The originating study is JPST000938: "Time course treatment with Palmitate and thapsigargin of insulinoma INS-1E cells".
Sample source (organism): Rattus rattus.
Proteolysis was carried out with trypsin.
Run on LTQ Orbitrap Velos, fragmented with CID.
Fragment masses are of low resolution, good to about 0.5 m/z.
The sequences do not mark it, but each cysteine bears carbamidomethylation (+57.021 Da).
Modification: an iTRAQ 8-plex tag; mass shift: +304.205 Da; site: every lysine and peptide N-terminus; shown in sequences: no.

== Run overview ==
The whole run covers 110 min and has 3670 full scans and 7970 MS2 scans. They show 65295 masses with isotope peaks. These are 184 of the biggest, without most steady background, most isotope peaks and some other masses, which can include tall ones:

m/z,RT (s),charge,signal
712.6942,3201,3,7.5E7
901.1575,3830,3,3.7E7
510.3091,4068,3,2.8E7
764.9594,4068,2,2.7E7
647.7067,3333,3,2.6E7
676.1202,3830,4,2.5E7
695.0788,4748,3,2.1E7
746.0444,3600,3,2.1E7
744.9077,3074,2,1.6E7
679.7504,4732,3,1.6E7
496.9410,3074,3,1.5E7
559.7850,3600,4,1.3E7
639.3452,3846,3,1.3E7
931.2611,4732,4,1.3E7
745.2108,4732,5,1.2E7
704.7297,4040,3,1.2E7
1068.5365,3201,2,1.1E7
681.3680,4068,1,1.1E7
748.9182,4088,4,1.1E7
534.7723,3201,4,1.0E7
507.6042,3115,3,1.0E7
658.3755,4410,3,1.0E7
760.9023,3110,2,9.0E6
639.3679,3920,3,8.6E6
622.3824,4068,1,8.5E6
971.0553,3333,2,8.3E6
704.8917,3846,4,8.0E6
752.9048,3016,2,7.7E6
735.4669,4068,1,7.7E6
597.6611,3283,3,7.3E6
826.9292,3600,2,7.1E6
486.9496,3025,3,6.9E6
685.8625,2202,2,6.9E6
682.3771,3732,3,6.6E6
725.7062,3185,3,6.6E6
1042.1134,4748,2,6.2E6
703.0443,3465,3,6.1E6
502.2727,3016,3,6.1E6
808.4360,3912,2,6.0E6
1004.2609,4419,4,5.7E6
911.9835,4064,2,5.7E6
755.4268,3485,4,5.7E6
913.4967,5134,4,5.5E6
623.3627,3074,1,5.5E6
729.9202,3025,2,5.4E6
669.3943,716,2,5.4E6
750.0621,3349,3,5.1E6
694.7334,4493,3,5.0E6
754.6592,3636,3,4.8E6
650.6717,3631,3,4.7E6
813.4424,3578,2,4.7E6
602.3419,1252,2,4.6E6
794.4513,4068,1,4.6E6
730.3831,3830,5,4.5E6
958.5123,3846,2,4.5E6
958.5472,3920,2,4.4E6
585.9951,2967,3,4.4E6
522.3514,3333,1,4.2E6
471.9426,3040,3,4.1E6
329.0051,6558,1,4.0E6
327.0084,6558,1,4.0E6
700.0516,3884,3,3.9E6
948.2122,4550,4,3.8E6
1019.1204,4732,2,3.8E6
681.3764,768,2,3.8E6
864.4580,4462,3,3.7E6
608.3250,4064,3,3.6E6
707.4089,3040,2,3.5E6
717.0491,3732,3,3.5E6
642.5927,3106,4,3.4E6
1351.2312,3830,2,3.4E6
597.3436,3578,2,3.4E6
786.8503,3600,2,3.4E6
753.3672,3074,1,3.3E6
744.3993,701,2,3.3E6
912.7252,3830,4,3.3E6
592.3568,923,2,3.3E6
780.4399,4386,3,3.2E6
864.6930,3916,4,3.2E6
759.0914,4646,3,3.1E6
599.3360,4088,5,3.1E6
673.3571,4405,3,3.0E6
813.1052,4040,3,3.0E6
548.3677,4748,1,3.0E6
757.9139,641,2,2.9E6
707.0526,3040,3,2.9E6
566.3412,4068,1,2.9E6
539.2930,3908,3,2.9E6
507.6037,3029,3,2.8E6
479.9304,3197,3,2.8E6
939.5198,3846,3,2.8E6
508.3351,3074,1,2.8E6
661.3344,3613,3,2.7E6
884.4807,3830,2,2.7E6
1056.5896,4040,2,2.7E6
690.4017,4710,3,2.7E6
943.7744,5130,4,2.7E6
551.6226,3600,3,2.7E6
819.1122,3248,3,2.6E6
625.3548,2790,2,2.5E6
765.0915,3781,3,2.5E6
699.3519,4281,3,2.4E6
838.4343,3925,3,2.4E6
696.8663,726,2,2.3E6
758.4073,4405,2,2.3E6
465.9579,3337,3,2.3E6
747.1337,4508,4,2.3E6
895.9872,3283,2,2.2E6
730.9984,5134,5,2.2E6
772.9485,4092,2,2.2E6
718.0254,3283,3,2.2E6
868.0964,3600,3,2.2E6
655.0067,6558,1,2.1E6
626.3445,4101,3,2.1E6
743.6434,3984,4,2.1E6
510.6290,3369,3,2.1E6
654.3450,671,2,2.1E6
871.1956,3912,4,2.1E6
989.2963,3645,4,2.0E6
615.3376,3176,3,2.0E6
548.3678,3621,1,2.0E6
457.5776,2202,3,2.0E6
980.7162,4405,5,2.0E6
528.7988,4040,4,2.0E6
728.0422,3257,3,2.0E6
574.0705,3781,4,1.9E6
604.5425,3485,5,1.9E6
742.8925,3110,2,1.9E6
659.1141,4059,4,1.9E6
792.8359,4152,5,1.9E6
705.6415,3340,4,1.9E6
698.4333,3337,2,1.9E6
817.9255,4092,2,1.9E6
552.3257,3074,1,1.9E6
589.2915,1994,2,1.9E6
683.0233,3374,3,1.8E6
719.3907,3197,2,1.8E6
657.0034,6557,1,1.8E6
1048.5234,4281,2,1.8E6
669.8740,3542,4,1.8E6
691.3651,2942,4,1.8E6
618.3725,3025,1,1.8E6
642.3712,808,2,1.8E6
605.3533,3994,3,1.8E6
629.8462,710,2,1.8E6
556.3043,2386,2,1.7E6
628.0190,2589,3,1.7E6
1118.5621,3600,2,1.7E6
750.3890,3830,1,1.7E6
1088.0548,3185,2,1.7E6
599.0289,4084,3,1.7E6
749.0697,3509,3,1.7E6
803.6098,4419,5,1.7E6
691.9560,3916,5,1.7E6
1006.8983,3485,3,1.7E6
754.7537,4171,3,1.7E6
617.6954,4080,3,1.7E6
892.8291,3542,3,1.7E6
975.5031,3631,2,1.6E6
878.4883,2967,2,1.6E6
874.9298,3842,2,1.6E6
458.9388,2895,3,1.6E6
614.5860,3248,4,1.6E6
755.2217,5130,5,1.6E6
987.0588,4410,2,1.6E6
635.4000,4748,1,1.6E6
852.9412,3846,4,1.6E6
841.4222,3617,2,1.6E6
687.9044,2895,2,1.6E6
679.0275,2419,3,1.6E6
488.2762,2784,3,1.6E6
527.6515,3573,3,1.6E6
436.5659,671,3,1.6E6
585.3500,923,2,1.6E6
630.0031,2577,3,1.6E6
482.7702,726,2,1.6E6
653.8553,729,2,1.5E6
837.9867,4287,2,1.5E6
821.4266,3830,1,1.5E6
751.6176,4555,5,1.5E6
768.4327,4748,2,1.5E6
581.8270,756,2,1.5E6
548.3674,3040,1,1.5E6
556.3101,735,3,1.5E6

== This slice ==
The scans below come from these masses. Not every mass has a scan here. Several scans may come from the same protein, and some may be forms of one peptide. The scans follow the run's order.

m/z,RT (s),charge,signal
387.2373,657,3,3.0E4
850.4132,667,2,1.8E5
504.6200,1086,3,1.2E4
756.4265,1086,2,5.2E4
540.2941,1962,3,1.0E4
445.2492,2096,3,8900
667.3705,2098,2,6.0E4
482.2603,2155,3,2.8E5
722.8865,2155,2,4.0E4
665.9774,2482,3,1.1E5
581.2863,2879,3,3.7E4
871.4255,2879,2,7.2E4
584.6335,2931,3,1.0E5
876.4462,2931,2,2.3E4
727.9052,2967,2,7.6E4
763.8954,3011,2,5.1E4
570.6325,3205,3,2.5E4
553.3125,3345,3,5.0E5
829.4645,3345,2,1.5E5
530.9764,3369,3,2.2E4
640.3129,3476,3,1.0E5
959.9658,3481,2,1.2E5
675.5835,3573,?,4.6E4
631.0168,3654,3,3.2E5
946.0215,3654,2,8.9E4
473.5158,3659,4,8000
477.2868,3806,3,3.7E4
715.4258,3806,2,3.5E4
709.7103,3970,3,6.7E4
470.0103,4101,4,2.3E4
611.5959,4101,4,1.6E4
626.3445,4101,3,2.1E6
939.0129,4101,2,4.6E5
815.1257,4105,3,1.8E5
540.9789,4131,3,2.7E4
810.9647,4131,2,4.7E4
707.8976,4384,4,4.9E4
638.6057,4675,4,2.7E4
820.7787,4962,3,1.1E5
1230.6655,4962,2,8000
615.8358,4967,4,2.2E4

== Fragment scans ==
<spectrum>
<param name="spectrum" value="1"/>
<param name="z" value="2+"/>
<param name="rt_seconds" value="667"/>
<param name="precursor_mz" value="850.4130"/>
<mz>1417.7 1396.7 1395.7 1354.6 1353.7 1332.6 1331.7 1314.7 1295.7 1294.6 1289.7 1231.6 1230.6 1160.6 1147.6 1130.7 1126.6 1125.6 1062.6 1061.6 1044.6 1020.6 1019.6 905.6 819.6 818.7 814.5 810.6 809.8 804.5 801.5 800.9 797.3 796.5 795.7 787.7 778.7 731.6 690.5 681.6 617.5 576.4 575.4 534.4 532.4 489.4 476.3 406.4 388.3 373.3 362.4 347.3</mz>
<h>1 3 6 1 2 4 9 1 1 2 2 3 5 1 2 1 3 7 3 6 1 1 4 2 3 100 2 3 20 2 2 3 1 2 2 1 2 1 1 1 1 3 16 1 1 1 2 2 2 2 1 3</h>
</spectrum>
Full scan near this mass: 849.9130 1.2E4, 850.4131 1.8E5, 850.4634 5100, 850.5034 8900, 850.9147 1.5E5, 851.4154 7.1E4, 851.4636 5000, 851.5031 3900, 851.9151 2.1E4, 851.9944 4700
Possible sequences:
- TM[Oxidation]QNTNDVETAR (prob. 0.99)
Source protein: Catenin beta-1 (Ctnnb1, Q9WU82, Rattus norvegicus)
Annotation:
- 347.3: y3
- 476.3: y4
- 575.4: y5
- 576.4: y5 iso1
- 905.6: y8
- 1019.6: y9
- 1020.6: y9 iso1
- 1125.6: b7
- 1126.6: b7 iso1
- 1147.6: y10
- 1353.7: b9
- 1354.6: b9 iso1

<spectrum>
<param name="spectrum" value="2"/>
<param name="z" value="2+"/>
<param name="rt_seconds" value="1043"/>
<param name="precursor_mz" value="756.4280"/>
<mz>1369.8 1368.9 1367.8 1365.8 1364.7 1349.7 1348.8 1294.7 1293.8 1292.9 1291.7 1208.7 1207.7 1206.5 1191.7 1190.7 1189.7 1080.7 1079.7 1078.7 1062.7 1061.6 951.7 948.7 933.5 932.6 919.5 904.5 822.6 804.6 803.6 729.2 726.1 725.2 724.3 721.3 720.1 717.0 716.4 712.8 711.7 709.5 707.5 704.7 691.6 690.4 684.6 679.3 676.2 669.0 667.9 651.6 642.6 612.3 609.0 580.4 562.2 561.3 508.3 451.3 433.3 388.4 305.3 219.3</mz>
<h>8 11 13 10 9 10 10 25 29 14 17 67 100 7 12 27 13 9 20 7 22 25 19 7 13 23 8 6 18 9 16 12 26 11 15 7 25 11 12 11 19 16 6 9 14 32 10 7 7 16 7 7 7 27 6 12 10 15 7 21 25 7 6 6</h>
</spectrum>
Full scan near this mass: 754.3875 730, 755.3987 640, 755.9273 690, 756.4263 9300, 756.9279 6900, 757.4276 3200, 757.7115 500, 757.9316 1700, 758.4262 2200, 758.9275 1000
Possible sequences:
- QQEIEEK (prob. 0.99)
Source protein: Arginine and glutamate-rich protein 1 (Arglu1, Q5BJT0, Rattus norvegicus)
Annotation:
- 433.3: b1
- 451.3: y1
- 561.3: b2
- 580.4: y2
- 690.4: b3
- 691.6: b3 iso1
- 709.5: y3
- 803.6: b4
- 804.6: b4 iso1
- 822.6: y4
- 904.5: a5
- 932.6: b5
- 933.5: b5 iso1
- 951.7: y5
- 1061.6: b6
- 1079.7: y6
- 1080.7: y6 iso1

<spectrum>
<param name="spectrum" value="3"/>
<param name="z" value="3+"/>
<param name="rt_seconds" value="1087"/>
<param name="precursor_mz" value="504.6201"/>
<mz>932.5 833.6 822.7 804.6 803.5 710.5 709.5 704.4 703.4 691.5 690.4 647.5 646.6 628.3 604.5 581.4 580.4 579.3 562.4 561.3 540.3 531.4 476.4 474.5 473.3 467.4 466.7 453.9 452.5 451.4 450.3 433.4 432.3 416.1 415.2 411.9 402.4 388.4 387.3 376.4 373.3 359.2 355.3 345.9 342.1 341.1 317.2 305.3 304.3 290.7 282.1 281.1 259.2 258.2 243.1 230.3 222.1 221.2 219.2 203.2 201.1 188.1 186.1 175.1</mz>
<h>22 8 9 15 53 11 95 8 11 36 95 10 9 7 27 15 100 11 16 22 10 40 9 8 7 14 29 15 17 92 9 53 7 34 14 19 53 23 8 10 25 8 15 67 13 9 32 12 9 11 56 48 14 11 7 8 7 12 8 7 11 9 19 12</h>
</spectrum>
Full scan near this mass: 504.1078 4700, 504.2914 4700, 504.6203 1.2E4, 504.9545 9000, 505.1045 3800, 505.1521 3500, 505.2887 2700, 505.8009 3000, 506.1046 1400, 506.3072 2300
Same neutral mass as scan 2, at another charge. Recurring here: that scan's b1, b2, b3, b4, b5, y1, y2 and y3.
Possible sequences:
- QQEIEEK (prob. 0.99)
Source protein: Arginine and glutamate-rich protein 1 (Arglu1, Q5BJT0, Rattus norvegicus)
Annotation:
- 290.7: y2++
- 345.9: b3++
- 355.3: y3++
- 402.4: b4++
- 411.9: y4++
- 433.4: b1
- 451.4: y1
- 452.5: y1 iso1
- 476.4: y5++
- 531.4: b6++
- 540.3: y6++
- 561.3: b2
- 580.4: y2
- 581.4: y2 iso1
- 690.4: b3
- 691.5: b3 iso1
- 709.5: y3
- 710.5: y3 iso1
- 803.5: b4
- 804.6: b4 iso1
- 932.5: b5

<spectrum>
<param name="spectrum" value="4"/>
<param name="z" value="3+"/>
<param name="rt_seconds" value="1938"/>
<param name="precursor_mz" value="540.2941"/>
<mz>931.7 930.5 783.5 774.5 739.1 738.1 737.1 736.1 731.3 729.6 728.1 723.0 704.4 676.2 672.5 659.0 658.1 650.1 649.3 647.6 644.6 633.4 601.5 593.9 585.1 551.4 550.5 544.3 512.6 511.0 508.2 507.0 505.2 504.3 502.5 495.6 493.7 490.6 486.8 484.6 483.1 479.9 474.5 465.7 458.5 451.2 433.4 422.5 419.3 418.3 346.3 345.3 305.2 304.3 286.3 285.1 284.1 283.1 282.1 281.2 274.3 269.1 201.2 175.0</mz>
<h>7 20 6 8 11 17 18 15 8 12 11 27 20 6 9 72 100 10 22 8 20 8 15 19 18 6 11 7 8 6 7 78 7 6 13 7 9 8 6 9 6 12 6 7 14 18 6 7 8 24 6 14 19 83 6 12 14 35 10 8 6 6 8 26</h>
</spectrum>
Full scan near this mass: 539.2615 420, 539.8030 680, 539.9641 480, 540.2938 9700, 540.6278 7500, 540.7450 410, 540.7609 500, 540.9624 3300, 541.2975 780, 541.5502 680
Possible sequences:
- IDRPEAISEER (prob. 0.99)
Source protein: Small COPII coat GTPase SAR1B (Sar1b, Q5HZY2, Rattus norvegicus)
Annotation:
- 175.0: y1
- 304.3: y2
- 345.3: b3++
- 418.3: b1
- 419.3: b1 iso1
- 458.5: b5++
- 465.7: y8++
- 493.7: b6++
- 550.5: b7++
- 585.1: b8-H2O++
- 593.9: b8++
- 601.5: y10++
- 633.4: y5
- 658.1: b9++
- 672.5: b3-NH3
- 704.4: y6
- 723.0: b10++
- 930.5: y8
- 931.7: y8 iso1

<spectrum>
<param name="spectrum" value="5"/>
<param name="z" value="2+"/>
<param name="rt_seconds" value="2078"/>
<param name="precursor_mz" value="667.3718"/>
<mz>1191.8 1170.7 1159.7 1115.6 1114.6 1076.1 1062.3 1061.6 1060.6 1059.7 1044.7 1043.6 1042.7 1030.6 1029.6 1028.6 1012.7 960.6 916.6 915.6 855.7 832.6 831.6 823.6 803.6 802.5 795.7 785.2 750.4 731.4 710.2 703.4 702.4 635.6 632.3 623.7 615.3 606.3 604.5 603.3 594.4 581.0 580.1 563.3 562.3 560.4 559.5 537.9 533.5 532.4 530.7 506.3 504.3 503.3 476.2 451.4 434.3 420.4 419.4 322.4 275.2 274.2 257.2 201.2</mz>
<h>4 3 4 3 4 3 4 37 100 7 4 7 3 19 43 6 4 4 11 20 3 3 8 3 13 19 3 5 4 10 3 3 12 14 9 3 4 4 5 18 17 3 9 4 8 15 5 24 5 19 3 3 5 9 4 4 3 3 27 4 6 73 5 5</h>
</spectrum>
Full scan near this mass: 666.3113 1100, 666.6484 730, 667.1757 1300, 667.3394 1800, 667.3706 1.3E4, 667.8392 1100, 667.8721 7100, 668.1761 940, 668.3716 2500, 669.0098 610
Possible sequences:
- NIAVENDVR (prob. 0.99)
Source protein: Ashwin (Q5RJT0, Rattus norvegicus)
Annotation:
- 257.2: y2-NH3
- 274.2: y2
- 419.4: b1
- 420.4: b1 iso1
- 503.3: y4
- 532.4: b2
- 533.5: b2 iso1
- 603.3: b3
- 604.5: b3 iso1
- 615.3: y5-NH3
- 632.3: y5
- 702.4: b4
- 703.4: b4 iso1
- 731.4: y6
- 802.5: y7
- 803.6: y7 iso1
- 831.6: b5
- 832.6: b5 iso1
- 915.6: y8
- 916.6: y8 iso1
- 1042.7: b7-H2O
- 1043.6: b7-NH3
- 1044.7: b7-NH3 iso1
- 1060.6: b7
- 1061.6: b7 iso1
- 1159.7: b8

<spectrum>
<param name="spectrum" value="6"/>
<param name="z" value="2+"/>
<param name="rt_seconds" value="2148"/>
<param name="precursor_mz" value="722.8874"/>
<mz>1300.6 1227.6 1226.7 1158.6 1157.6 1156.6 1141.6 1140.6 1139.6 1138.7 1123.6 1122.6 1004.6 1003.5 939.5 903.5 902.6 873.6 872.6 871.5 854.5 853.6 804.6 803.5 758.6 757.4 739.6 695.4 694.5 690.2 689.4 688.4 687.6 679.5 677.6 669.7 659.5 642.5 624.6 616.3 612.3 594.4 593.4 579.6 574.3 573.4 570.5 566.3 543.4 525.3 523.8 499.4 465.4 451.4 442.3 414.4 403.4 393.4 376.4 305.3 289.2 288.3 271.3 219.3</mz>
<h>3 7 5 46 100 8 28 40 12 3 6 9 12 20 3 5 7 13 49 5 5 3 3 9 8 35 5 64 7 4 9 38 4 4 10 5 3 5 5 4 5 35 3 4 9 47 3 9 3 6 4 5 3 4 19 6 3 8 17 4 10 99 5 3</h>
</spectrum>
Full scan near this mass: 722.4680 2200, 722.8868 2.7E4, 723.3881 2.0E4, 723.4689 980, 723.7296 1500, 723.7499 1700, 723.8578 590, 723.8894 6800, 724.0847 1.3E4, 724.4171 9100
Possible sequences:
- HTVDDGLDIR (prob. 0.99)
Source protein: Cullin-associated NEDD8-dissociated protein 1 (Cand1, P97536, Rattus norvegicus)
Annotation:
- 271.3: y2-NH3
- 288.3: y2
- 403.4: y3
- 414.4: a1
- 442.3: b1
- 499.4: y4-NH3
- 525.3: b2-H2O
- 543.4: b2
- 573.4: y5
- 574.3: y5 iso1
- 624.6: b3-H2O
- 642.5: b3
- 688.4: y6
- 689.4: y6 iso1
- 757.4: b4
- 758.6: b4 iso1
- 803.5: y7
- 804.6: y7 iso1
- 854.5: b5-H2O
- 872.6: b5
- 873.6: b5 iso1
- 902.6: y8
- 903.5: y8 iso1
- 1003.5: y9
- 1004.6: y9 iso1
- 1139.6: b8-H2O
- 1157.6: b8
- 1158.6: b8 iso1

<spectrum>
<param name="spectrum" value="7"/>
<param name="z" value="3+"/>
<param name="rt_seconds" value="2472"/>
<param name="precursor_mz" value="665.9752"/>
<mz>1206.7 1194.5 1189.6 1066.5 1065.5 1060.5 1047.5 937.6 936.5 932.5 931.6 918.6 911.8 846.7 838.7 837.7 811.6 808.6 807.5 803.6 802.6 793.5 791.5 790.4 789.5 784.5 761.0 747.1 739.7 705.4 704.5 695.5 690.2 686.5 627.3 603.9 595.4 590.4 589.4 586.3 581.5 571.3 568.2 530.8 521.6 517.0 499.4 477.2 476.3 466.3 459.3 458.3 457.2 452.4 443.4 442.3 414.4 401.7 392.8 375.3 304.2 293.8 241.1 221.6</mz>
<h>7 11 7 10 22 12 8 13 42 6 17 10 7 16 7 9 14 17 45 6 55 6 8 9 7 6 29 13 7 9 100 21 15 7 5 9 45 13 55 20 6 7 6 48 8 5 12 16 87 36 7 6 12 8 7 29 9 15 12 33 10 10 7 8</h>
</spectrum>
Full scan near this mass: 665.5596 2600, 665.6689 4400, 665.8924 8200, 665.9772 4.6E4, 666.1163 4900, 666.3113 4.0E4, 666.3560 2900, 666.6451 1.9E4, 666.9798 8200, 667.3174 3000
Possible sequences:
- HGSSEEEEW[Dioxidation]LTAER (prob. 0.90)
Source protein: ubiquitinyl hydrolase 1 (Usp9x, A0A0G2K2C7, Rattus norvegicus)
Annotation:
- 221.6: b1++
- 293.8: b3++
- 304.2: y2
- 375.3: y3
- 401.7: b5++
- 414.4: a1
- 442.3: b1
- 443.4: b1 iso1
- 459.3: y4-NH3
- 466.3: b6++
- 476.3: y4
- 477.2: y4 iso1
- 499.4: b2
- 530.8: b7++
- 571.3: y5-H2O
- 586.3: b3
- 589.4: y5
- 590.4: y5 iso1
- 595.4: b8++
- 695.5: b9-H2O++
- 704.5: b9++
- 761.0: b10++
- 784.5: b5-H2O
- 789.5: y6-H2O
- 790.4: y6-NH3
- 802.6: b5
- 803.6: b5 iso1
- 807.5: y6
- 808.6: y6 iso1
- 811.6: b11++
- 931.6: b6
- 932.5: b6 iso1
- 936.5: y7
- 937.6: y7 iso1
- 1047.5: y8-H2O
- 1060.5: b7
- 1065.5: y8
- 1066.5: y8 iso1
- 1189.6: b8
- 1194.5: y9

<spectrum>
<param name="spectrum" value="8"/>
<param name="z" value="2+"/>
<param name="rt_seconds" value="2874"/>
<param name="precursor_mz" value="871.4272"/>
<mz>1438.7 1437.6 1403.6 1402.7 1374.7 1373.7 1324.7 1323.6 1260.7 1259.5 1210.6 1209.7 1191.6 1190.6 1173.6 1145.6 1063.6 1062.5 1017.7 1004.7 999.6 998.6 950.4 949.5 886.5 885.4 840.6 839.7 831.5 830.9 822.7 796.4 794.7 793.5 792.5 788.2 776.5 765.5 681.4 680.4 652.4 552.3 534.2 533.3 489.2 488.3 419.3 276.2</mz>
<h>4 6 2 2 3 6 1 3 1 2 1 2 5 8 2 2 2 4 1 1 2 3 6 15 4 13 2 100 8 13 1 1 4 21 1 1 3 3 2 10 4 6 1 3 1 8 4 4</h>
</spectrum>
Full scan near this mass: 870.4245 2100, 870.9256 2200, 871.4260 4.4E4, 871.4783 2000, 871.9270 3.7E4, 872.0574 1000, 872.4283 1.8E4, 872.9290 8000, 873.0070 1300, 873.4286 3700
Possible sequences:
- NNFLPNADM[Oxidation]ETR (prob. 0.99)
Source protein: ubiquitinyl hydrolase 1 (Usp9x, A0A0G2K2C7, Rattus norvegicus)
Annotation:
- 276.2: y2
- 419.3: b1
- 533.3: b2
- 552.3: y4
- 652.4: a3
- 680.4: b3
- 681.4: b3 iso1
- 765.5: a4
- 776.5: b4-NH3
- 793.5: b4
- 794.7: b4 iso1
- 949.5: y8
- 950.4: y8 iso1
- 1062.5: y9
- 1063.6: y9 iso1
- 1173.6: b8-NH3
- 1190.6: b8
- 1323.6: y11
- 1324.7: y11 iso1

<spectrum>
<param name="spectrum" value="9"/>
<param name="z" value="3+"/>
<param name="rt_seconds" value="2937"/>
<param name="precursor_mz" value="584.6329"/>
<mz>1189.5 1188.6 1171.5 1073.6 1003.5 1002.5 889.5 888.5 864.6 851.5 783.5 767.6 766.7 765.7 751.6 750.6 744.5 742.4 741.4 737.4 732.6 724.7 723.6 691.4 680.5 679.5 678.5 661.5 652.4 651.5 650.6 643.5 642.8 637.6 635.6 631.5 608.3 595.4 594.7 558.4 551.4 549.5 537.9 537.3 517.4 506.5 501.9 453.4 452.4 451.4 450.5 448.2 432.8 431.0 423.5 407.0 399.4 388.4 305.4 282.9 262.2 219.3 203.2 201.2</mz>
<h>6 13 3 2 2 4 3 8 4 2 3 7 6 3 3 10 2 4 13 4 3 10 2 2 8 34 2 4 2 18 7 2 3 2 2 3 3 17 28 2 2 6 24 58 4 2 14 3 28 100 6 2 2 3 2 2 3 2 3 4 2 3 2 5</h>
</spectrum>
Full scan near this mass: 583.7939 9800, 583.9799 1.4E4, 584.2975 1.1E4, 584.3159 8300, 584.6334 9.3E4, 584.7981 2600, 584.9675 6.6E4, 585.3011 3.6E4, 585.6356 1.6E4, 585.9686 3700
Possible sequences:
- M[Oxidation]ECFNADLK (prob. 0.99)
Source protein: Sorting nexin-30 (Snx30, A0A0G2JUF2, Rattus norvegicus)
Annotation:
- 451.4: y1
- 501.9: b5++
- 506.5: y6++
- 537.3: b6++
- 594.7: b7++
- 651.5: b8++
- 661.5: y3-H2O
- 679.5: y3
- 680.5: y3 iso1
- 732.6: y4-H2O
- 741.4: b3
- 742.4: b3 iso1
- 750.6: y4
- 751.6: y4 iso1
- 864.6: y5
- 888.5: b4
- 889.5: b4 iso1
- 1002.5: b5
- 1003.5: b5 iso1
- 1073.6: b6
- 1188.6: b7
- 1189.5: b7 iso1

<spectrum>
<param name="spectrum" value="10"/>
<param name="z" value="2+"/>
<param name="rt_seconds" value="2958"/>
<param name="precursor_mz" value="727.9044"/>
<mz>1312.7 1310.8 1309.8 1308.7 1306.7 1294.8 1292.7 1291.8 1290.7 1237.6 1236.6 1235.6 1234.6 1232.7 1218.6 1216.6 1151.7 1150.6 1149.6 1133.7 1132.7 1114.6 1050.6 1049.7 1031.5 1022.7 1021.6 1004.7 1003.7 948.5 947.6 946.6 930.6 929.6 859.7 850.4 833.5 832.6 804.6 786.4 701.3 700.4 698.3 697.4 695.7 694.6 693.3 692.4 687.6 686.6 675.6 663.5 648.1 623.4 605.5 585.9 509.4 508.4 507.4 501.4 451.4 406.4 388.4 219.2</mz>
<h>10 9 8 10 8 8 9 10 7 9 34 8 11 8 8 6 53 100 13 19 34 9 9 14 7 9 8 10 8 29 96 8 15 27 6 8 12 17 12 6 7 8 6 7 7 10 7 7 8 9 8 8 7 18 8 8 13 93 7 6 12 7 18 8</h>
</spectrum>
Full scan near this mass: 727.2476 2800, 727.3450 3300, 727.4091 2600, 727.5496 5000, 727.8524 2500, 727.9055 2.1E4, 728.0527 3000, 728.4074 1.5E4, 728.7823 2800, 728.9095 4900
Possible sequences: no peptide assigned

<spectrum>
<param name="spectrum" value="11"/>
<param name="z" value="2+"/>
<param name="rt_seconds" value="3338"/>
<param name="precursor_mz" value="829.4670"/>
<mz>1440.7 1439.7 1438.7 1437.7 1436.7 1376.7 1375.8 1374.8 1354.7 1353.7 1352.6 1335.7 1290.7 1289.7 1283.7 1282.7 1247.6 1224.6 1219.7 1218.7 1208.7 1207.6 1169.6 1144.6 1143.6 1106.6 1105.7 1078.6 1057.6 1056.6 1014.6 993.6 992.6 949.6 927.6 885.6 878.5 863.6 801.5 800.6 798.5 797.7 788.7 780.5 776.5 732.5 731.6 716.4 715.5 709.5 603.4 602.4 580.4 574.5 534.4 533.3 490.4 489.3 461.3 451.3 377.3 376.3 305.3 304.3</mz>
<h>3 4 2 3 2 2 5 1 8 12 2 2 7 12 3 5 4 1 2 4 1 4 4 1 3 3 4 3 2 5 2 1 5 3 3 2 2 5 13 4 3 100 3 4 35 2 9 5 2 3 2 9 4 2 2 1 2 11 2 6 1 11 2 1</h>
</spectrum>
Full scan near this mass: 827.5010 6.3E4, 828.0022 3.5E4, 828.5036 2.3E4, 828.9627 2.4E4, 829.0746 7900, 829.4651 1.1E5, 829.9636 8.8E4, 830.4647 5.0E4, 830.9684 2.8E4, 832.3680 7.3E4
Possible sequences:
- ALLEM[Oxidation]AEEK (prob. 0.99)
Source protein: Taxilin alpha (Txlna, B2GV14, Rattus norvegicus)
Annotation:
- 376.3: b1
- 377.3: b1 iso1
- 451.3: y1
- 461.3: a2
- 489.3: b2
- 490.4: b2 iso1
- 574.5: a3
- 580.4: y2
- 602.4: b3
- 603.4: b3 iso1
- 709.5: y3
- 731.6: b4
- 732.5: b4 iso1
- 780.5: y4
- 878.5: b5
- 927.6: y5
- 949.6: b6
- 1056.6: y6
- 1057.6: y6 iso1
- 1078.6: b7
- 1169.6: y7
- 1207.6: b8
- 1208.7: b8 iso1
- 1282.7: y8
- 1283.7: y8 iso1

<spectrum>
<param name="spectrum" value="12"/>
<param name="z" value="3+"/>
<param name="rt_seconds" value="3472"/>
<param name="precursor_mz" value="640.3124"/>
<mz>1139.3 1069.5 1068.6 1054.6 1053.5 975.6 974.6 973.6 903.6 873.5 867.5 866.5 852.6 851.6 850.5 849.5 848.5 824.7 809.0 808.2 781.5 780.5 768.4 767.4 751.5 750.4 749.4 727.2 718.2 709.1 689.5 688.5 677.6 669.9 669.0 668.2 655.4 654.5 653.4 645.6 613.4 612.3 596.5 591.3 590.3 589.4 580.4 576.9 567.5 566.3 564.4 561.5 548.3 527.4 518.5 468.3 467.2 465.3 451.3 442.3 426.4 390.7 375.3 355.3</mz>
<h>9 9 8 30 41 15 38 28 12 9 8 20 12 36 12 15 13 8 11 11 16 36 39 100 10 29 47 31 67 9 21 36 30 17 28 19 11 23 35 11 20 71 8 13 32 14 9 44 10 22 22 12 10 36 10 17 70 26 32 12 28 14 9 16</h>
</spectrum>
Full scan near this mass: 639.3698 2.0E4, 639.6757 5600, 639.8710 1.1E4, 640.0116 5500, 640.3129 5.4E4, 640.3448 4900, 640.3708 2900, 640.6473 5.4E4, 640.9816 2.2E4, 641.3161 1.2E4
Possible sequences:
- CFPAASDVNSVYER (prob. 0.99)
Source protein: SH3 and multiple ankyrin repeat domains protein 2 (Shank2, Q9QX74, Rattus norvegicus)
Annotation:
- 465.3: b1
- 467.2: y3
- 468.3: y3 iso1
- 518.5: b7-H2O++
- 527.4: b7++
- 548.3: y4-H2O
- 566.3: y4
- 567.5: y4 iso1
- 576.9: b8++
- 612.3: b2
- 613.4: b2 iso1
- 653.4: y5
- 677.6: b10++
- 727.2: b11++
- 767.4: y6
- 768.4: y6 iso1
- 780.5: b4
- 781.5: b4 iso1
- 848.5: y7-H2O
- 851.6: b5
- 852.6: b5 iso1
- 866.5: y7
- 867.5: y7 iso1
- 1053.5: b7
- 1054.6: b7 iso1
- 1068.6: y9

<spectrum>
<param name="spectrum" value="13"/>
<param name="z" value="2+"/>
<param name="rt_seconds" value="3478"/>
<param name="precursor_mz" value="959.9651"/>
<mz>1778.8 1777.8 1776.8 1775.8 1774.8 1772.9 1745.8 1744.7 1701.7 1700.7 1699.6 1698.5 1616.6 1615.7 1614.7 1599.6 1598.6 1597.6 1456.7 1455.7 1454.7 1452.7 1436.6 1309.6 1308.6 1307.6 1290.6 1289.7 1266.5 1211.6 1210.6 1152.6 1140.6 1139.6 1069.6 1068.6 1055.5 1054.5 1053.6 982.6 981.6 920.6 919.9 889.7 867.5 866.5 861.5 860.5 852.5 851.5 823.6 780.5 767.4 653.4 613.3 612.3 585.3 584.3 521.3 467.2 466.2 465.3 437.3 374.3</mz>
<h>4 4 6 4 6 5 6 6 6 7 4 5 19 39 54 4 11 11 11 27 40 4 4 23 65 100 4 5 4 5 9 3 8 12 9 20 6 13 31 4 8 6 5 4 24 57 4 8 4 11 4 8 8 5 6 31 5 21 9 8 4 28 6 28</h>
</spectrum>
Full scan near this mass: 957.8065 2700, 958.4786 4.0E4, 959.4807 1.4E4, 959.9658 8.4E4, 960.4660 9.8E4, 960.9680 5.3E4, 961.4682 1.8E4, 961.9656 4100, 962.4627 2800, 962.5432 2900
The same neutral mass as scan 12, at another charge and at about the same time. Recurring here: that scan's b4, b5, b7, y3, y5, y6, y7 and y9.
Possible sequences:
- CFPAASDVNSVYER (prob. 0.99)
Source protein: SH3 and multiple ankyrin repeat domains protein 2 (Shank2, Q9QX74, Rattus norvegicus)
Annotation:
- 437.3: a1
- 465.3: b1
- 466.2: b1 iso1
- 467.2: y3
- 584.3: a2
- 612.3: b2
- 613.3: b2 iso1
- 653.4: y5
- 767.4: y6
- 780.5: b4
- 823.6: a5
- 851.5: b5
- 852.5: b5 iso1
- 866.5: y7
- 867.5: y7 iso1
- 920.6: b6-H2O
- 981.6: y8
- 982.6: y8 iso1
- 1053.6: b7
- 1054.5: b7 iso1
- 1068.6: y9
- 1069.6: y9 iso1
- 1139.6: y10
- 1140.6: y10 iso1
- 1152.6: b8
- 1210.6: y11
- 1211.6: y11 iso1
- 1266.5: b9
- 1289.7: y12-H2O
- 1307.6: y12
- 1308.6: y12 iso1
- 1436.6: y13-H2O
- 1452.7: b11
- 1454.7: y13
- 1455.7: y13 iso1
- 1744.7: b13
- 1745.8: b13 iso1

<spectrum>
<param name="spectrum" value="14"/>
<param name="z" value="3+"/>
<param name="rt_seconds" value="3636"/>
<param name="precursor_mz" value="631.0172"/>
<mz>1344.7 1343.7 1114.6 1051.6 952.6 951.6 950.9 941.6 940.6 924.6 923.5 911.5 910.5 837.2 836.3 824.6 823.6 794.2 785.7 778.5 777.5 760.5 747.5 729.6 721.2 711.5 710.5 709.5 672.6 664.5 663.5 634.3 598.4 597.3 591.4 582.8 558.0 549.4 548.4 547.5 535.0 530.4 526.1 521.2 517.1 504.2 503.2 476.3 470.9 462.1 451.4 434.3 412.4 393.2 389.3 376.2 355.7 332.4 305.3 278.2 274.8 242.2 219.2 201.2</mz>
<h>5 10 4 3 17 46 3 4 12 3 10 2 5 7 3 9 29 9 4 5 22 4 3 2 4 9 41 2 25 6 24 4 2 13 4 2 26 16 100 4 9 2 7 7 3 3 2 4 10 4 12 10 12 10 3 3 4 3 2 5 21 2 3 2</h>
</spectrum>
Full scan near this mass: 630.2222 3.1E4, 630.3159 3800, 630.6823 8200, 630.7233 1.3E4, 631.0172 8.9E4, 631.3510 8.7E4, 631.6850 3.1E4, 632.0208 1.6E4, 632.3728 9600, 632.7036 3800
Possible sequences:
- EYLLQYNDPK (prob. 0.99)
Source protein: NADH dehydrogenase [ubiquinone] 1 beta subcomplex subunit 4 (Ndufb4, A0A8I5ZPY8, Rattus norvegicus)
Annotation:
- 274.8: y2++
- 332.4: y3++
- 389.3: y4++
- 412.4: b4++
- 434.3: b1
- 451.4: y1
- 470.9: y5++
- 476.3: b5++
- 530.4: y2-H2O
- 535.0: y6++
- 548.4: y2
- 549.4: y2 iso1
- 558.0: b6++
- 591.4: y7++
- 597.3: b2
- 598.4: b2 iso1
- 663.5: y3
- 664.5: y3 iso1
- 672.6: b8++
- 710.5: b3
- 711.5: b3 iso1
- 760.5: y4-NH3
- 777.5: y4
- 778.5: y4 iso1
- 823.6: b4
- 824.6: b4 iso1
- 923.5: y5-NH3
- 924.6: y5-NH3 iso1
- 940.6: y5
- 941.6: y5 iso1
- 951.6: b5
- 952.6: b5 iso1
- 1051.6: y6-NH3
- 1114.6: b6
- 1343.7: b8
- 1344.7: b8 iso1

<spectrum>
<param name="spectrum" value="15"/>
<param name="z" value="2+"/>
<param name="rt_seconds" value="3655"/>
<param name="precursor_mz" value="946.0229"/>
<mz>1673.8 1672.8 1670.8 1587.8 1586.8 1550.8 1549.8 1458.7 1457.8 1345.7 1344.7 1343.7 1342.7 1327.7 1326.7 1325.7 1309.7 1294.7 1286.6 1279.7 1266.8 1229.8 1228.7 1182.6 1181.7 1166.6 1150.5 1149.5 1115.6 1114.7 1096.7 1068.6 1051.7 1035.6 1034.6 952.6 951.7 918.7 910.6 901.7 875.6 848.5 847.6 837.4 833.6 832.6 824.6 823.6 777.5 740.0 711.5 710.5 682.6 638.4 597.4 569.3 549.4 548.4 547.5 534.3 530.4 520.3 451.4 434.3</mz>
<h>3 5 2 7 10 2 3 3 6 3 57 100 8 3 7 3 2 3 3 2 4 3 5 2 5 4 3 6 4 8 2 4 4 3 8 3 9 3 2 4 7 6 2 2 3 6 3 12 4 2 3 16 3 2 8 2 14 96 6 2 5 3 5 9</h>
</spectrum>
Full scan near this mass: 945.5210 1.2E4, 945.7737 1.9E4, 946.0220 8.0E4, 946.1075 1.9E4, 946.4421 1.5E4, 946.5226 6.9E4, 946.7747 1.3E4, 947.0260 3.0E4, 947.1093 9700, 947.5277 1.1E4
The same neutral mass as scan 14, in a different charge state and at about the same time. The peaks in common include that scan's b3, b4, b5, b6, b8, y1, y2 and y4.
Possible sequences:
- EYLLQYNDPK (prob. 0.99)
Source protein: NADH dehydrogenase [ubiquinone] 1 beta subcomplex subunit 4 (Ndufb4, A0A8I5ZPY8, Rattus norvegicus)
Annotation:
- 434.3: b1
- 451.4: y1
- 530.4: y2-H2O
- 548.4: y2
- 549.4: y2 iso1
- 569.3: a2
- 597.4: b2
- 682.6: a3
- 710.5: b3
- 711.5: b3 iso1
- 777.5: y4
- 823.6: b4
- 824.6: b4 iso1
- 951.7: b5
- 952.6: b5 iso1
- 1051.7: y6-NH3
- 1068.6: y6
- 1096.7: b6-H2O
- 1114.7: b6
- 1115.6: b6 iso1
- 1181.7: y7
- 1182.6: y7 iso1
- 1228.7: b7
- 1229.8: b7 iso1
- 1294.7: y8
- 1325.7: b8-H2O
- 1326.7: b8-NH3
- 1327.7: b8-NH3 iso1
- 1343.7: b8
- 1344.7: b8 iso1
- 1457.8: y9
- 1458.7: y9 iso1

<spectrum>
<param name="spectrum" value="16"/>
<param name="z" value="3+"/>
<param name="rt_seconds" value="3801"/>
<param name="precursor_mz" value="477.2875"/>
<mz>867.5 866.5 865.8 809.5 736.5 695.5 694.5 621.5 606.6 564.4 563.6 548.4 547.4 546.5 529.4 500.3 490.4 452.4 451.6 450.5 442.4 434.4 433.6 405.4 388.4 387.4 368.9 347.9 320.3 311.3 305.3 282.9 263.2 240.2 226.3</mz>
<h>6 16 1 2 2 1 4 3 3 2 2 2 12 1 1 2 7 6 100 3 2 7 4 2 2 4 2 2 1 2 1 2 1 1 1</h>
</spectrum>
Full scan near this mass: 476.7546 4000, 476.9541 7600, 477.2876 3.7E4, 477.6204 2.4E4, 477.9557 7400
Possible sequences:
- ELFDGLK (prob. 0.99)
Source protein: Ring finger protein 213 (Rnf213, A0A8I6AKP6, Rattus norvegicus)
Annotation:
- 368.9: y4++
- 451.6: y1
- 547.4: b2
- 548.4: b2 iso1
- 564.4: y2
- 621.5: y3
- 694.5: b3
- 695.5: b3 iso1
- 736.5: y4
- 809.5: b4
- 866.5: b5
- 867.5: b5 iso1

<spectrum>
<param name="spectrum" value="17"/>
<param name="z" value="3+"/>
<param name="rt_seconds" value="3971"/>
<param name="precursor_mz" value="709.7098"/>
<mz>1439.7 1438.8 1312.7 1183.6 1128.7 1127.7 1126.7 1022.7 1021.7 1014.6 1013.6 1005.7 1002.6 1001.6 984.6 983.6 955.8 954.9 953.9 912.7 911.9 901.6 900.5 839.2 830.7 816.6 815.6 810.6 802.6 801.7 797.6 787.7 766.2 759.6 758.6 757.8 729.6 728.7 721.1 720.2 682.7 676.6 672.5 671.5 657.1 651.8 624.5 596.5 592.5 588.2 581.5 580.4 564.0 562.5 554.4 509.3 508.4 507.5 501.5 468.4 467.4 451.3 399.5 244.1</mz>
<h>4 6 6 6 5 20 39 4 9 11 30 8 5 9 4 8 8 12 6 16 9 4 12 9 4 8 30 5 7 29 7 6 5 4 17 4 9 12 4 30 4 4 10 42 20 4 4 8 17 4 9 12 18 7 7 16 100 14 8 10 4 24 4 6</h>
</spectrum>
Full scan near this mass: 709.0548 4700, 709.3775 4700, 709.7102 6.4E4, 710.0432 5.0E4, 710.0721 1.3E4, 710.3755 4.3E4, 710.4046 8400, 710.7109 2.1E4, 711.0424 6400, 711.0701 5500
Possible sequences:
- YLM[Oxidation]GDLLGEGSYGK (prob. 0.99)
Source protein: Serine/threonine-protein kinase STK11 (Stk11, D4AE59, Rattus norvegicus)
Annotation:
- 451.3: y1
- 468.4: b1
- 501.5: y7++
- 507.5: b6++
- 508.4: y2
- 509.3: y2 iso1
- 564.0: b7++
- 592.5: b8++
- 657.1: b9++
- 671.5: y3
- 672.5: y3 iso1
- 676.6: b10-H2O++
- 720.2: b11-H2O++
- 758.6: y4
- 759.6: y4 iso1
- 797.6: y5-H2O
- 801.7: b12-H2O++
- 810.6: b12++
- 815.6: y5
- 816.6: y5 iso1
- 839.2: b13++
- 900.5: b5
- 901.6: b5 iso1
- 983.6: y7-H2O
- 1001.6: y7
- 1002.6: y7 iso1
- 1013.6: b6
- 1014.6: b6 iso1
- 1126.7: b7
- 1127.7: b7 iso1
- 1183.6: b8
- 1312.7: b9
- 1438.8: b11-H2O
- 1439.7: b11-H2O iso1

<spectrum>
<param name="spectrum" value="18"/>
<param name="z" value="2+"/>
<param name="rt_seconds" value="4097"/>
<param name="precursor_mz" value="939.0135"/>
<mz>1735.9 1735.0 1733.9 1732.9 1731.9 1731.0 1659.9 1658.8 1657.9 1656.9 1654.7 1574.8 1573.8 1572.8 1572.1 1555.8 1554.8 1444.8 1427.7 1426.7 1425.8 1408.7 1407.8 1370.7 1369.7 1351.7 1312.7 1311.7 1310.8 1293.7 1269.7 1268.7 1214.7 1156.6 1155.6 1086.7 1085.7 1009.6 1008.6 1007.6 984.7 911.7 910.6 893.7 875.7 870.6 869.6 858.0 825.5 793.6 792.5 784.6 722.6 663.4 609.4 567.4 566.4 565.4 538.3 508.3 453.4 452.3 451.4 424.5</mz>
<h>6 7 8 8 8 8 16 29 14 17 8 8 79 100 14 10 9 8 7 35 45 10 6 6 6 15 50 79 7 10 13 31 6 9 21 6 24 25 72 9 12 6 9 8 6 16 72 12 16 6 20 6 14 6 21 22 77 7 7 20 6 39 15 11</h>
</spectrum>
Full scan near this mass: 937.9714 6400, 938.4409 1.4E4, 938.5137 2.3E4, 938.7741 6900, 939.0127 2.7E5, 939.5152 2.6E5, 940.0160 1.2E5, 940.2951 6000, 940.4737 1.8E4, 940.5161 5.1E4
Possible sequences:
- FNPETDFLTGK (prob. 0.99)
Source protein: Aconitate hydratase, mitochondrial (Aco2, Q9ER34, Rattus norvegicus)
Annotation:
- 424.5: a1
- 451.4: y1
- 452.3: b1
- 453.4: b1 iso1
- 508.3: y2
- 538.3: a2
- 566.4: b2
- 567.4: b2 iso1
- 609.4: y3
- 663.4: b3
- 722.6: y4
- 792.5: b4
- 793.6: b4 iso1
- 869.6: y5
- 870.6: y5 iso1
- 984.7: y6
- 1008.6: b6
- 1009.6: b6 iso1
- 1085.7: y7
- 1086.7: y7 iso1
- 1155.6: b7
- 1156.6: b7 iso1
- 1214.7: y8
- 1268.7: b8
- 1269.7: b8 iso1
- 1293.7: y9-H2O
- 1311.7: y9
- 1312.7: y9 iso1
- 1351.7: b9-H2O
- 1369.7: b9
- 1370.7: b9 iso1
- 1407.8: y10-H2O
- 1408.7: b10-H2O or y10-NH3
- 1425.8: y10

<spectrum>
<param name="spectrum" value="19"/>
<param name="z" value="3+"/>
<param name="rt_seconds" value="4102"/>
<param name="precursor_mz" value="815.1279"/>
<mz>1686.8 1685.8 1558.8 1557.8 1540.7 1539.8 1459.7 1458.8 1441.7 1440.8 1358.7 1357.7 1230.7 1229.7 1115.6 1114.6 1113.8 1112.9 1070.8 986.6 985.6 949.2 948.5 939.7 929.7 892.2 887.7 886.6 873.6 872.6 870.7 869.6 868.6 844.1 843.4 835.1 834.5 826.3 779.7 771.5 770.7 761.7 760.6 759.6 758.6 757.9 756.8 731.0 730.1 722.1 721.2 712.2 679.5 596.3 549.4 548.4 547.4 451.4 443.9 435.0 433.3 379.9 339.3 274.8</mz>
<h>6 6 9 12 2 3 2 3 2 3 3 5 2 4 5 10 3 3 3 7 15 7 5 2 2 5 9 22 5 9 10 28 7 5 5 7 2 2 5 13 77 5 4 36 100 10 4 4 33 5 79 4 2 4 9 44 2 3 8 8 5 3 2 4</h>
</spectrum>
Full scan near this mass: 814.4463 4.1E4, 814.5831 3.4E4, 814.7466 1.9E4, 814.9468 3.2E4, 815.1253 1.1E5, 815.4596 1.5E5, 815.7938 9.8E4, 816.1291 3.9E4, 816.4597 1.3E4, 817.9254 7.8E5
Possible sequences:
- QYYLLEDQTVQPLPK (prob. 0.99)
Source protein: Microspherule protein 1 (Mcrs1, G3V9E0, Rattus norvegicus)
Annotation:
- 274.8: y2++
- 379.9: y4++
- 435.0: y5-H2O++
- 443.9: y5++
- 451.4: y1
- 548.4: y2
- 549.4: y2 iso1
- 596.3: b2
- 679.5: b8++
- 721.2: b9-H2O++ or y10-H2O++
- 730.1: y10++ or b9++
- 758.6: y4
- 759.6: y4 iso1
- 770.7: b10-H2O++
- 779.7: b10++
- 868.6: y5-H2O
- 869.6: y5-NH3
- 870.7: y5-NH3 iso1
- 872.6: b4
- 873.6: b4 iso1
- 886.6: y5
- 887.7: y5 iso1
- 892.2: b12++
- 939.7: b13-H2O++
- 948.5: b13++
- 985.6: y6 or b5
- 1114.6: b6
- 1115.6: b6 iso1
- 1229.7: b7
- 1230.7: b7 iso1
- 1357.7: b8
- 1358.7: b8 iso1
- 1539.8: b10-H2O
- 1540.7: b10-H2O iso1
- 1557.8: b10
- 1558.8: b10 iso1

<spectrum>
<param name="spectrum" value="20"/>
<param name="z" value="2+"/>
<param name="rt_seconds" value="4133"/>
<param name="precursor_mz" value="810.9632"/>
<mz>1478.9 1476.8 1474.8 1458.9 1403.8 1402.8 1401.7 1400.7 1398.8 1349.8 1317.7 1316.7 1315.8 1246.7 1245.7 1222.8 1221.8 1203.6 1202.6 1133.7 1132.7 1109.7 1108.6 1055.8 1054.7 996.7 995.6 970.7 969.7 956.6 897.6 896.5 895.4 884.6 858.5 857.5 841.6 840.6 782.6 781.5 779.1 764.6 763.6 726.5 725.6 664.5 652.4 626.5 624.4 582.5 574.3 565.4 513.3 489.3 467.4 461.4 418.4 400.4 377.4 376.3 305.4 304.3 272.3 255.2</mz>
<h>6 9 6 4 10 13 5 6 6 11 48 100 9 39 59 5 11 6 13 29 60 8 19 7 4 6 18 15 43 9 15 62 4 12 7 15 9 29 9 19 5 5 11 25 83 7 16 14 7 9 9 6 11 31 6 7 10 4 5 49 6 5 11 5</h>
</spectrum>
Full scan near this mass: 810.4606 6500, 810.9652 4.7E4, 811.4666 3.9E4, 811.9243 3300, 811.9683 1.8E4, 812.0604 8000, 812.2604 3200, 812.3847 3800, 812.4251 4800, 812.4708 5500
Possible sequences:
- ALYEDVILQPR (prob. 0.99)
Source protein: E1A-binding protein p400 (Ep400, A0A0G2JU09, Rattus norvegicus)
Annotation:
- 255.2: y2-NH3
- 272.3: y2
- 376.3: b1
- 377.4: b1 iso1
- 400.4: y3
- 461.4: a2
- 489.3: b2
- 513.3: y4
- 624.4: a3
- 626.5: y5
- 652.4: b3
- 725.6: y6
- 726.5: y6 iso1
- 763.6: b4-H2O
- 764.6: b4-H2O iso1
- 781.5: b4
- 782.6: b4 iso1
- 840.6: y7
- 841.6: y7 iso1
- 896.5: b5
- 897.6: b5 iso1
- 969.7: y8
- 970.7: y8 iso1
- 995.6: b6
- 996.7: b6 iso1
- 1108.6: b7
- 1109.7: b7 iso1
- 1132.7: y9
- 1133.7: y9 iso1
- 1221.8: b8
- 1222.8: b8 iso1
- 1245.7: y10
- 1246.7: y10 iso1
- 1349.8: b9

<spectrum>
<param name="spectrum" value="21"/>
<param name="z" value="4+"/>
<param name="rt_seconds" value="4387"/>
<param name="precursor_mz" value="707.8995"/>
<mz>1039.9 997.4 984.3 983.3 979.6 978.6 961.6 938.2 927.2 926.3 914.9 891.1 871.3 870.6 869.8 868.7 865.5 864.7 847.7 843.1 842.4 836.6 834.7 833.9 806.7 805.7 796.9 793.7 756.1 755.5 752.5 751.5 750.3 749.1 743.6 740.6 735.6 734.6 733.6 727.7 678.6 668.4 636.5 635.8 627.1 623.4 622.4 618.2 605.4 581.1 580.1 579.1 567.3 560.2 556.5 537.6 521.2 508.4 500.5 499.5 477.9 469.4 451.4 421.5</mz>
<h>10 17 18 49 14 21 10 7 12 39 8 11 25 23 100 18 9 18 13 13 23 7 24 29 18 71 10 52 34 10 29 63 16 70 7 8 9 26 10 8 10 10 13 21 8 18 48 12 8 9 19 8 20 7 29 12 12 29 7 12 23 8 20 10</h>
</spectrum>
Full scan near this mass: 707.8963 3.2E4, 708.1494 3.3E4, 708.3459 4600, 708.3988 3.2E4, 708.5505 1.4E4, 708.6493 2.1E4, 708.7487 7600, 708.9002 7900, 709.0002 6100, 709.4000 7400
Possible sequences:
- GHLDNISN[Deamidated]NLLIGAINIENGK (prob. 0.55)
- GHLDNISNN[Deamidated]LLIGAINIENGK (prob. 0.25)
- GHLDN[Deamidated]ISNNLLIGAINIENGK (prob. 0.15)
Source protein: Aconitate hydratase, mitochondrial (Aco2, Q9ER34, Rattus norvegicus)
Annotation, taking the likeliest candidate:
- 421.5: b5++
- 451.4: y1
- 477.9: b6++
- 508.4: y2
- 579.1: b8++
- 605.4: y3-NH3
- 622.4: y3
- 623.4: y3 iso1
- 749.1: b11++
- 751.5: y4
- 752.5: y4 iso1
- 805.7: b12++
- 833.9: b13++
- 864.7: y5
- 865.5: y5 iso1
- 869.8: b14++
- 926.3: b15++
- 938.2: y15++
- 961.6: y6-NH3
- 978.6: y6
- 979.6: y6 iso1
- 983.3: b16++
- 1039.9: b17++

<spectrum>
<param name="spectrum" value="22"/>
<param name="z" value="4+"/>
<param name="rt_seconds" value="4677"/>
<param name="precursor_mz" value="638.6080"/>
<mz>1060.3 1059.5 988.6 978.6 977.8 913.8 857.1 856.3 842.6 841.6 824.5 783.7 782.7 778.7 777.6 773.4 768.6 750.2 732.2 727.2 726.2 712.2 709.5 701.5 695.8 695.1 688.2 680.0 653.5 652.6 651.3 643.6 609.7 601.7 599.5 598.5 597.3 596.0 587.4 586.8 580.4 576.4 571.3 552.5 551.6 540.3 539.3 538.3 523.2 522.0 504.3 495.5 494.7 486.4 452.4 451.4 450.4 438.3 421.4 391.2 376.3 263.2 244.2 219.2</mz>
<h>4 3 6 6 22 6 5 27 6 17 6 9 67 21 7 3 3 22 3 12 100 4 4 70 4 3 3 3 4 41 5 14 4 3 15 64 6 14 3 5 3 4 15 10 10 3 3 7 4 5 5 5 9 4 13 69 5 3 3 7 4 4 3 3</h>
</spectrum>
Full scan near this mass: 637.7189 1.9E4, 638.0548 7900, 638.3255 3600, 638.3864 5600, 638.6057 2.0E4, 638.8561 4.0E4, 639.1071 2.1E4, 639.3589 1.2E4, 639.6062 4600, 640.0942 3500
Possible sequences:
- RDSVLIDSLFIM[Oxidation]DQFK (prob. 0.99)
Source protein: E1A-binding protein p400 (Ep400, A0A0G2JU09, Rattus norvegicus)
Annotation:
- 451.4: y1
- 452.4: y1 iso1
- 494.7: y5++ or b6++
- 551.6: y6++
- 552.5: b7++
- 576.4: b2
- 580.4: y2-H2O
- 596.0: b8++
- 598.5: y2
- 599.5: y2 iso1
- 643.6: b9-H2O++
- 652.6: b9++
- 726.2: b10++
- 782.7: b11++ or y10++
- 824.5: y4-NH3
- 841.6: y4
- 842.6: y4 iso1
- 856.3: b12++
- 913.8: b13++
- 977.8: b14++

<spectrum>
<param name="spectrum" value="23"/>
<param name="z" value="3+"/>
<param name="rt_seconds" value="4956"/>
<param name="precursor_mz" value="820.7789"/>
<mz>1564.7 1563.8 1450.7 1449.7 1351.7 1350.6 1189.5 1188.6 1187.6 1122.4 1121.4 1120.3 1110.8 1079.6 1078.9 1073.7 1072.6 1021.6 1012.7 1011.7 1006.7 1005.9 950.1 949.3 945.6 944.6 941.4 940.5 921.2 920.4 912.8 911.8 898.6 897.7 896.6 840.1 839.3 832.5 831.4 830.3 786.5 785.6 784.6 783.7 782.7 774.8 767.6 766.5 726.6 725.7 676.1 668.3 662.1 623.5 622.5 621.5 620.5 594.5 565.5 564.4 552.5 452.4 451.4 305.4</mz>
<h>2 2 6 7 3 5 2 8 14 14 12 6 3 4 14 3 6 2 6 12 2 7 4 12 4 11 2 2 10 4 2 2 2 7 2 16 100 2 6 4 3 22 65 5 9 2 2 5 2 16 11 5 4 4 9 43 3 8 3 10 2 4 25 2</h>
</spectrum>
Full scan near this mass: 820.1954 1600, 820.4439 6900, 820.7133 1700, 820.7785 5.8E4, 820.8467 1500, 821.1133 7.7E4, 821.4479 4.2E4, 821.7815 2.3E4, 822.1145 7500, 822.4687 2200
Possible sequences:
- SFEYIQDYVNIYGLK (prob. 0.99)
Source protein: WASH complex subunit 5 (Washc5, A0A8I6AFP0, Rattus norvegicus)
Annotation:
- 451.4: y1
- 452.4: y1 iso1
- 564.4: y2
- 565.5: y2 iso1
- 594.5: b7++
- 621.5: y3
- 622.5: y3 iso1
- 668.3: b3
- 676.1: b8++
- 725.7: b9++
- 766.5: y4-H2O
- 767.6: y4-H2O iso1
- 782.7: b10++
- 784.6: y4
- 785.6: y4 iso1
- 831.4: b4
- 832.5: b4 iso1
- 839.3: b11++
- 897.7: y5
- 898.6: y5 iso1
- 920.4: b12++
- 944.6: b5
- 945.6: b5 iso1
- 949.3: b13++
- 1011.7: y6
- 1012.7: y6 iso1
- 1072.6: b6
- 1073.7: b6 iso1
- 1110.8: y7
- 1187.6: b7
- 1188.6: b7 iso1
- 1350.6: b8
- 1351.7: b8 iso1
- 1449.7: b9
- 1450.7: b9 iso1
- 1563.8: b10
- 1564.7: b10 iso1

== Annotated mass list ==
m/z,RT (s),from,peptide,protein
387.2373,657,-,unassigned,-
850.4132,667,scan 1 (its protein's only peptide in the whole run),TM[Oxidation]QNTNDVETAR,Ctnnb1 (rests on one peptide)
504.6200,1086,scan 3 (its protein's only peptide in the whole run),QQEIEEK,Arglu1 (rests on one peptide)
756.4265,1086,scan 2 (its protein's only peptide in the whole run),QQEIEEK,Arglu1 (rests on one peptide)
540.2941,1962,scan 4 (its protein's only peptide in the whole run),IDRPEAISEER,Sar1b (rests on one peptide)
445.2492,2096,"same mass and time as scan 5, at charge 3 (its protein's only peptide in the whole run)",NIAVENDVR,Ashwin (Q5RJT0) (rests on one peptide)
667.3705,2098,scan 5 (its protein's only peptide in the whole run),NIAVENDVR,Ashwin (Q5RJT0) (rests on one peptide)
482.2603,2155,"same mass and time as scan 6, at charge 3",HTVDDGLDIR,Cand1
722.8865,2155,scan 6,HTVDDGLDIR,Cand1
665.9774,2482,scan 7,HGSSEEEEW[Dioxidation]LTAER,Usp9x
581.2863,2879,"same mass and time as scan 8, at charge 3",NNFLPNADM[Oxidation]ETR,Usp9x
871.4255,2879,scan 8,NNFLPNADM[Oxidation]ETR,Usp9x
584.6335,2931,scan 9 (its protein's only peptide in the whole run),M[Oxidation]ECFNADLK,Snx30 (rests on one peptide)
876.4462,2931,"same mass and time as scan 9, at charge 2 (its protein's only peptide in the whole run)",M[Oxidation]ECFNADLK,Snx30 (rests on one peptide)
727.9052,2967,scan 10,unassigned,-
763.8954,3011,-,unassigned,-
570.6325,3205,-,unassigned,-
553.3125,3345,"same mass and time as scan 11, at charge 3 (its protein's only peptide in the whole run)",ALLEM[Oxidation]AEEK,Txlna (rests on one peptide)
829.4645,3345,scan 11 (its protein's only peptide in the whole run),ALLEM[Oxidation]AEEK,Txlna (rests on one peptide)
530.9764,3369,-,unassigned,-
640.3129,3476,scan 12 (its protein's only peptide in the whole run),CFPAASDVNSVYER,Shank2 (rests on one peptide)
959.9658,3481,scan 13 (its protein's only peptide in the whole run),CFPAASDVNSVYER,Shank2 (rests on one peptide)
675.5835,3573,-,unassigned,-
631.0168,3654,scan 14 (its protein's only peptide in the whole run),EYLLQYNDPK,Ndufb4 (rests on one peptide)
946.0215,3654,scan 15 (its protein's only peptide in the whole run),EYLLQYNDPK,Ndufb4 (rests on one peptide)
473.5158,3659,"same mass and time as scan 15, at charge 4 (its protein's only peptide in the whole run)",EYLLQYNDPK,Ndufb4 (rests on one peptide)
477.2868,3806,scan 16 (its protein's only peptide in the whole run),ELFDGLK,Rnf213 (rests on one peptide)
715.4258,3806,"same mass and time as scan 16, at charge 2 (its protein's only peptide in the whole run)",ELFDGLK,Rnf213 (rests on one peptide)
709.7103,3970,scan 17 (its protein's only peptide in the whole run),YLM[Oxidation]GDLLGEGSYGK,Stk11 (rests on one peptide)
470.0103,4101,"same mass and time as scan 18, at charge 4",FNPETDFLTGK,Aco2
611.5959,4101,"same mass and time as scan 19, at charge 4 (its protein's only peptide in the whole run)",QYYLLEDQTVQPLPK,Mcrs1 (rests on one peptide)
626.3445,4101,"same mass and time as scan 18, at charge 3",FNPETDFLTGK,Aco2
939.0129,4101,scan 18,FNPETDFLTGK,Aco2
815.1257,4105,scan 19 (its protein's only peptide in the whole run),QYYLLEDQTVQPLPK,Mcrs1 (rests on one peptide)
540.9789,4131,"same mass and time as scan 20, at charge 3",ALYEDVILQPR,Ep400
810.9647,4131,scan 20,ALYEDVILQPR,Ep400
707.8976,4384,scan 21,GHLDNISN[Deamidated]NLLIGAINIENGK (site uncertain),Aco2
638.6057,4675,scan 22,RDSVLIDSLFIM[Oxidation]DQFK,Ep400
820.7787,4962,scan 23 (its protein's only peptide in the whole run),SFEYIQDYVNIYGLK,Washc5 (rests on one peptide)
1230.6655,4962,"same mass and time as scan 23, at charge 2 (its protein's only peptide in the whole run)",SFEYIQDYVNIYGLK,Washc5 (rests on one peptide)
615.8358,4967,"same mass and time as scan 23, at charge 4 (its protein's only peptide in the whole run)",SFEYIQDYVNIYGLK,Washc5 (rests on one peptide)

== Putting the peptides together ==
- Scans 7 and 8: 2 peptides of ubiquitinyl hydrolase 1 (Usp9x, A0A0G2K2C7, Rattus norvegicus). These scans cover residues 372-385 and 1138-1149 of its 2559 residues.
- Scans 18 and 21: 2 peptides of Aconitate hydratase, mitochondrial (Aco2, Q9ER34, Rattus norvegicus). These scans cover residues 507-517 and 608-628 of its 780 residues.
- Scans 20 and 22: 2 peptides of E1A-binding protein p400 (Ep400, A0A0G2JU09, Rattus norvegicus). These scans cover residues 1026-1041 and 1333-1343 of its 3152 residues.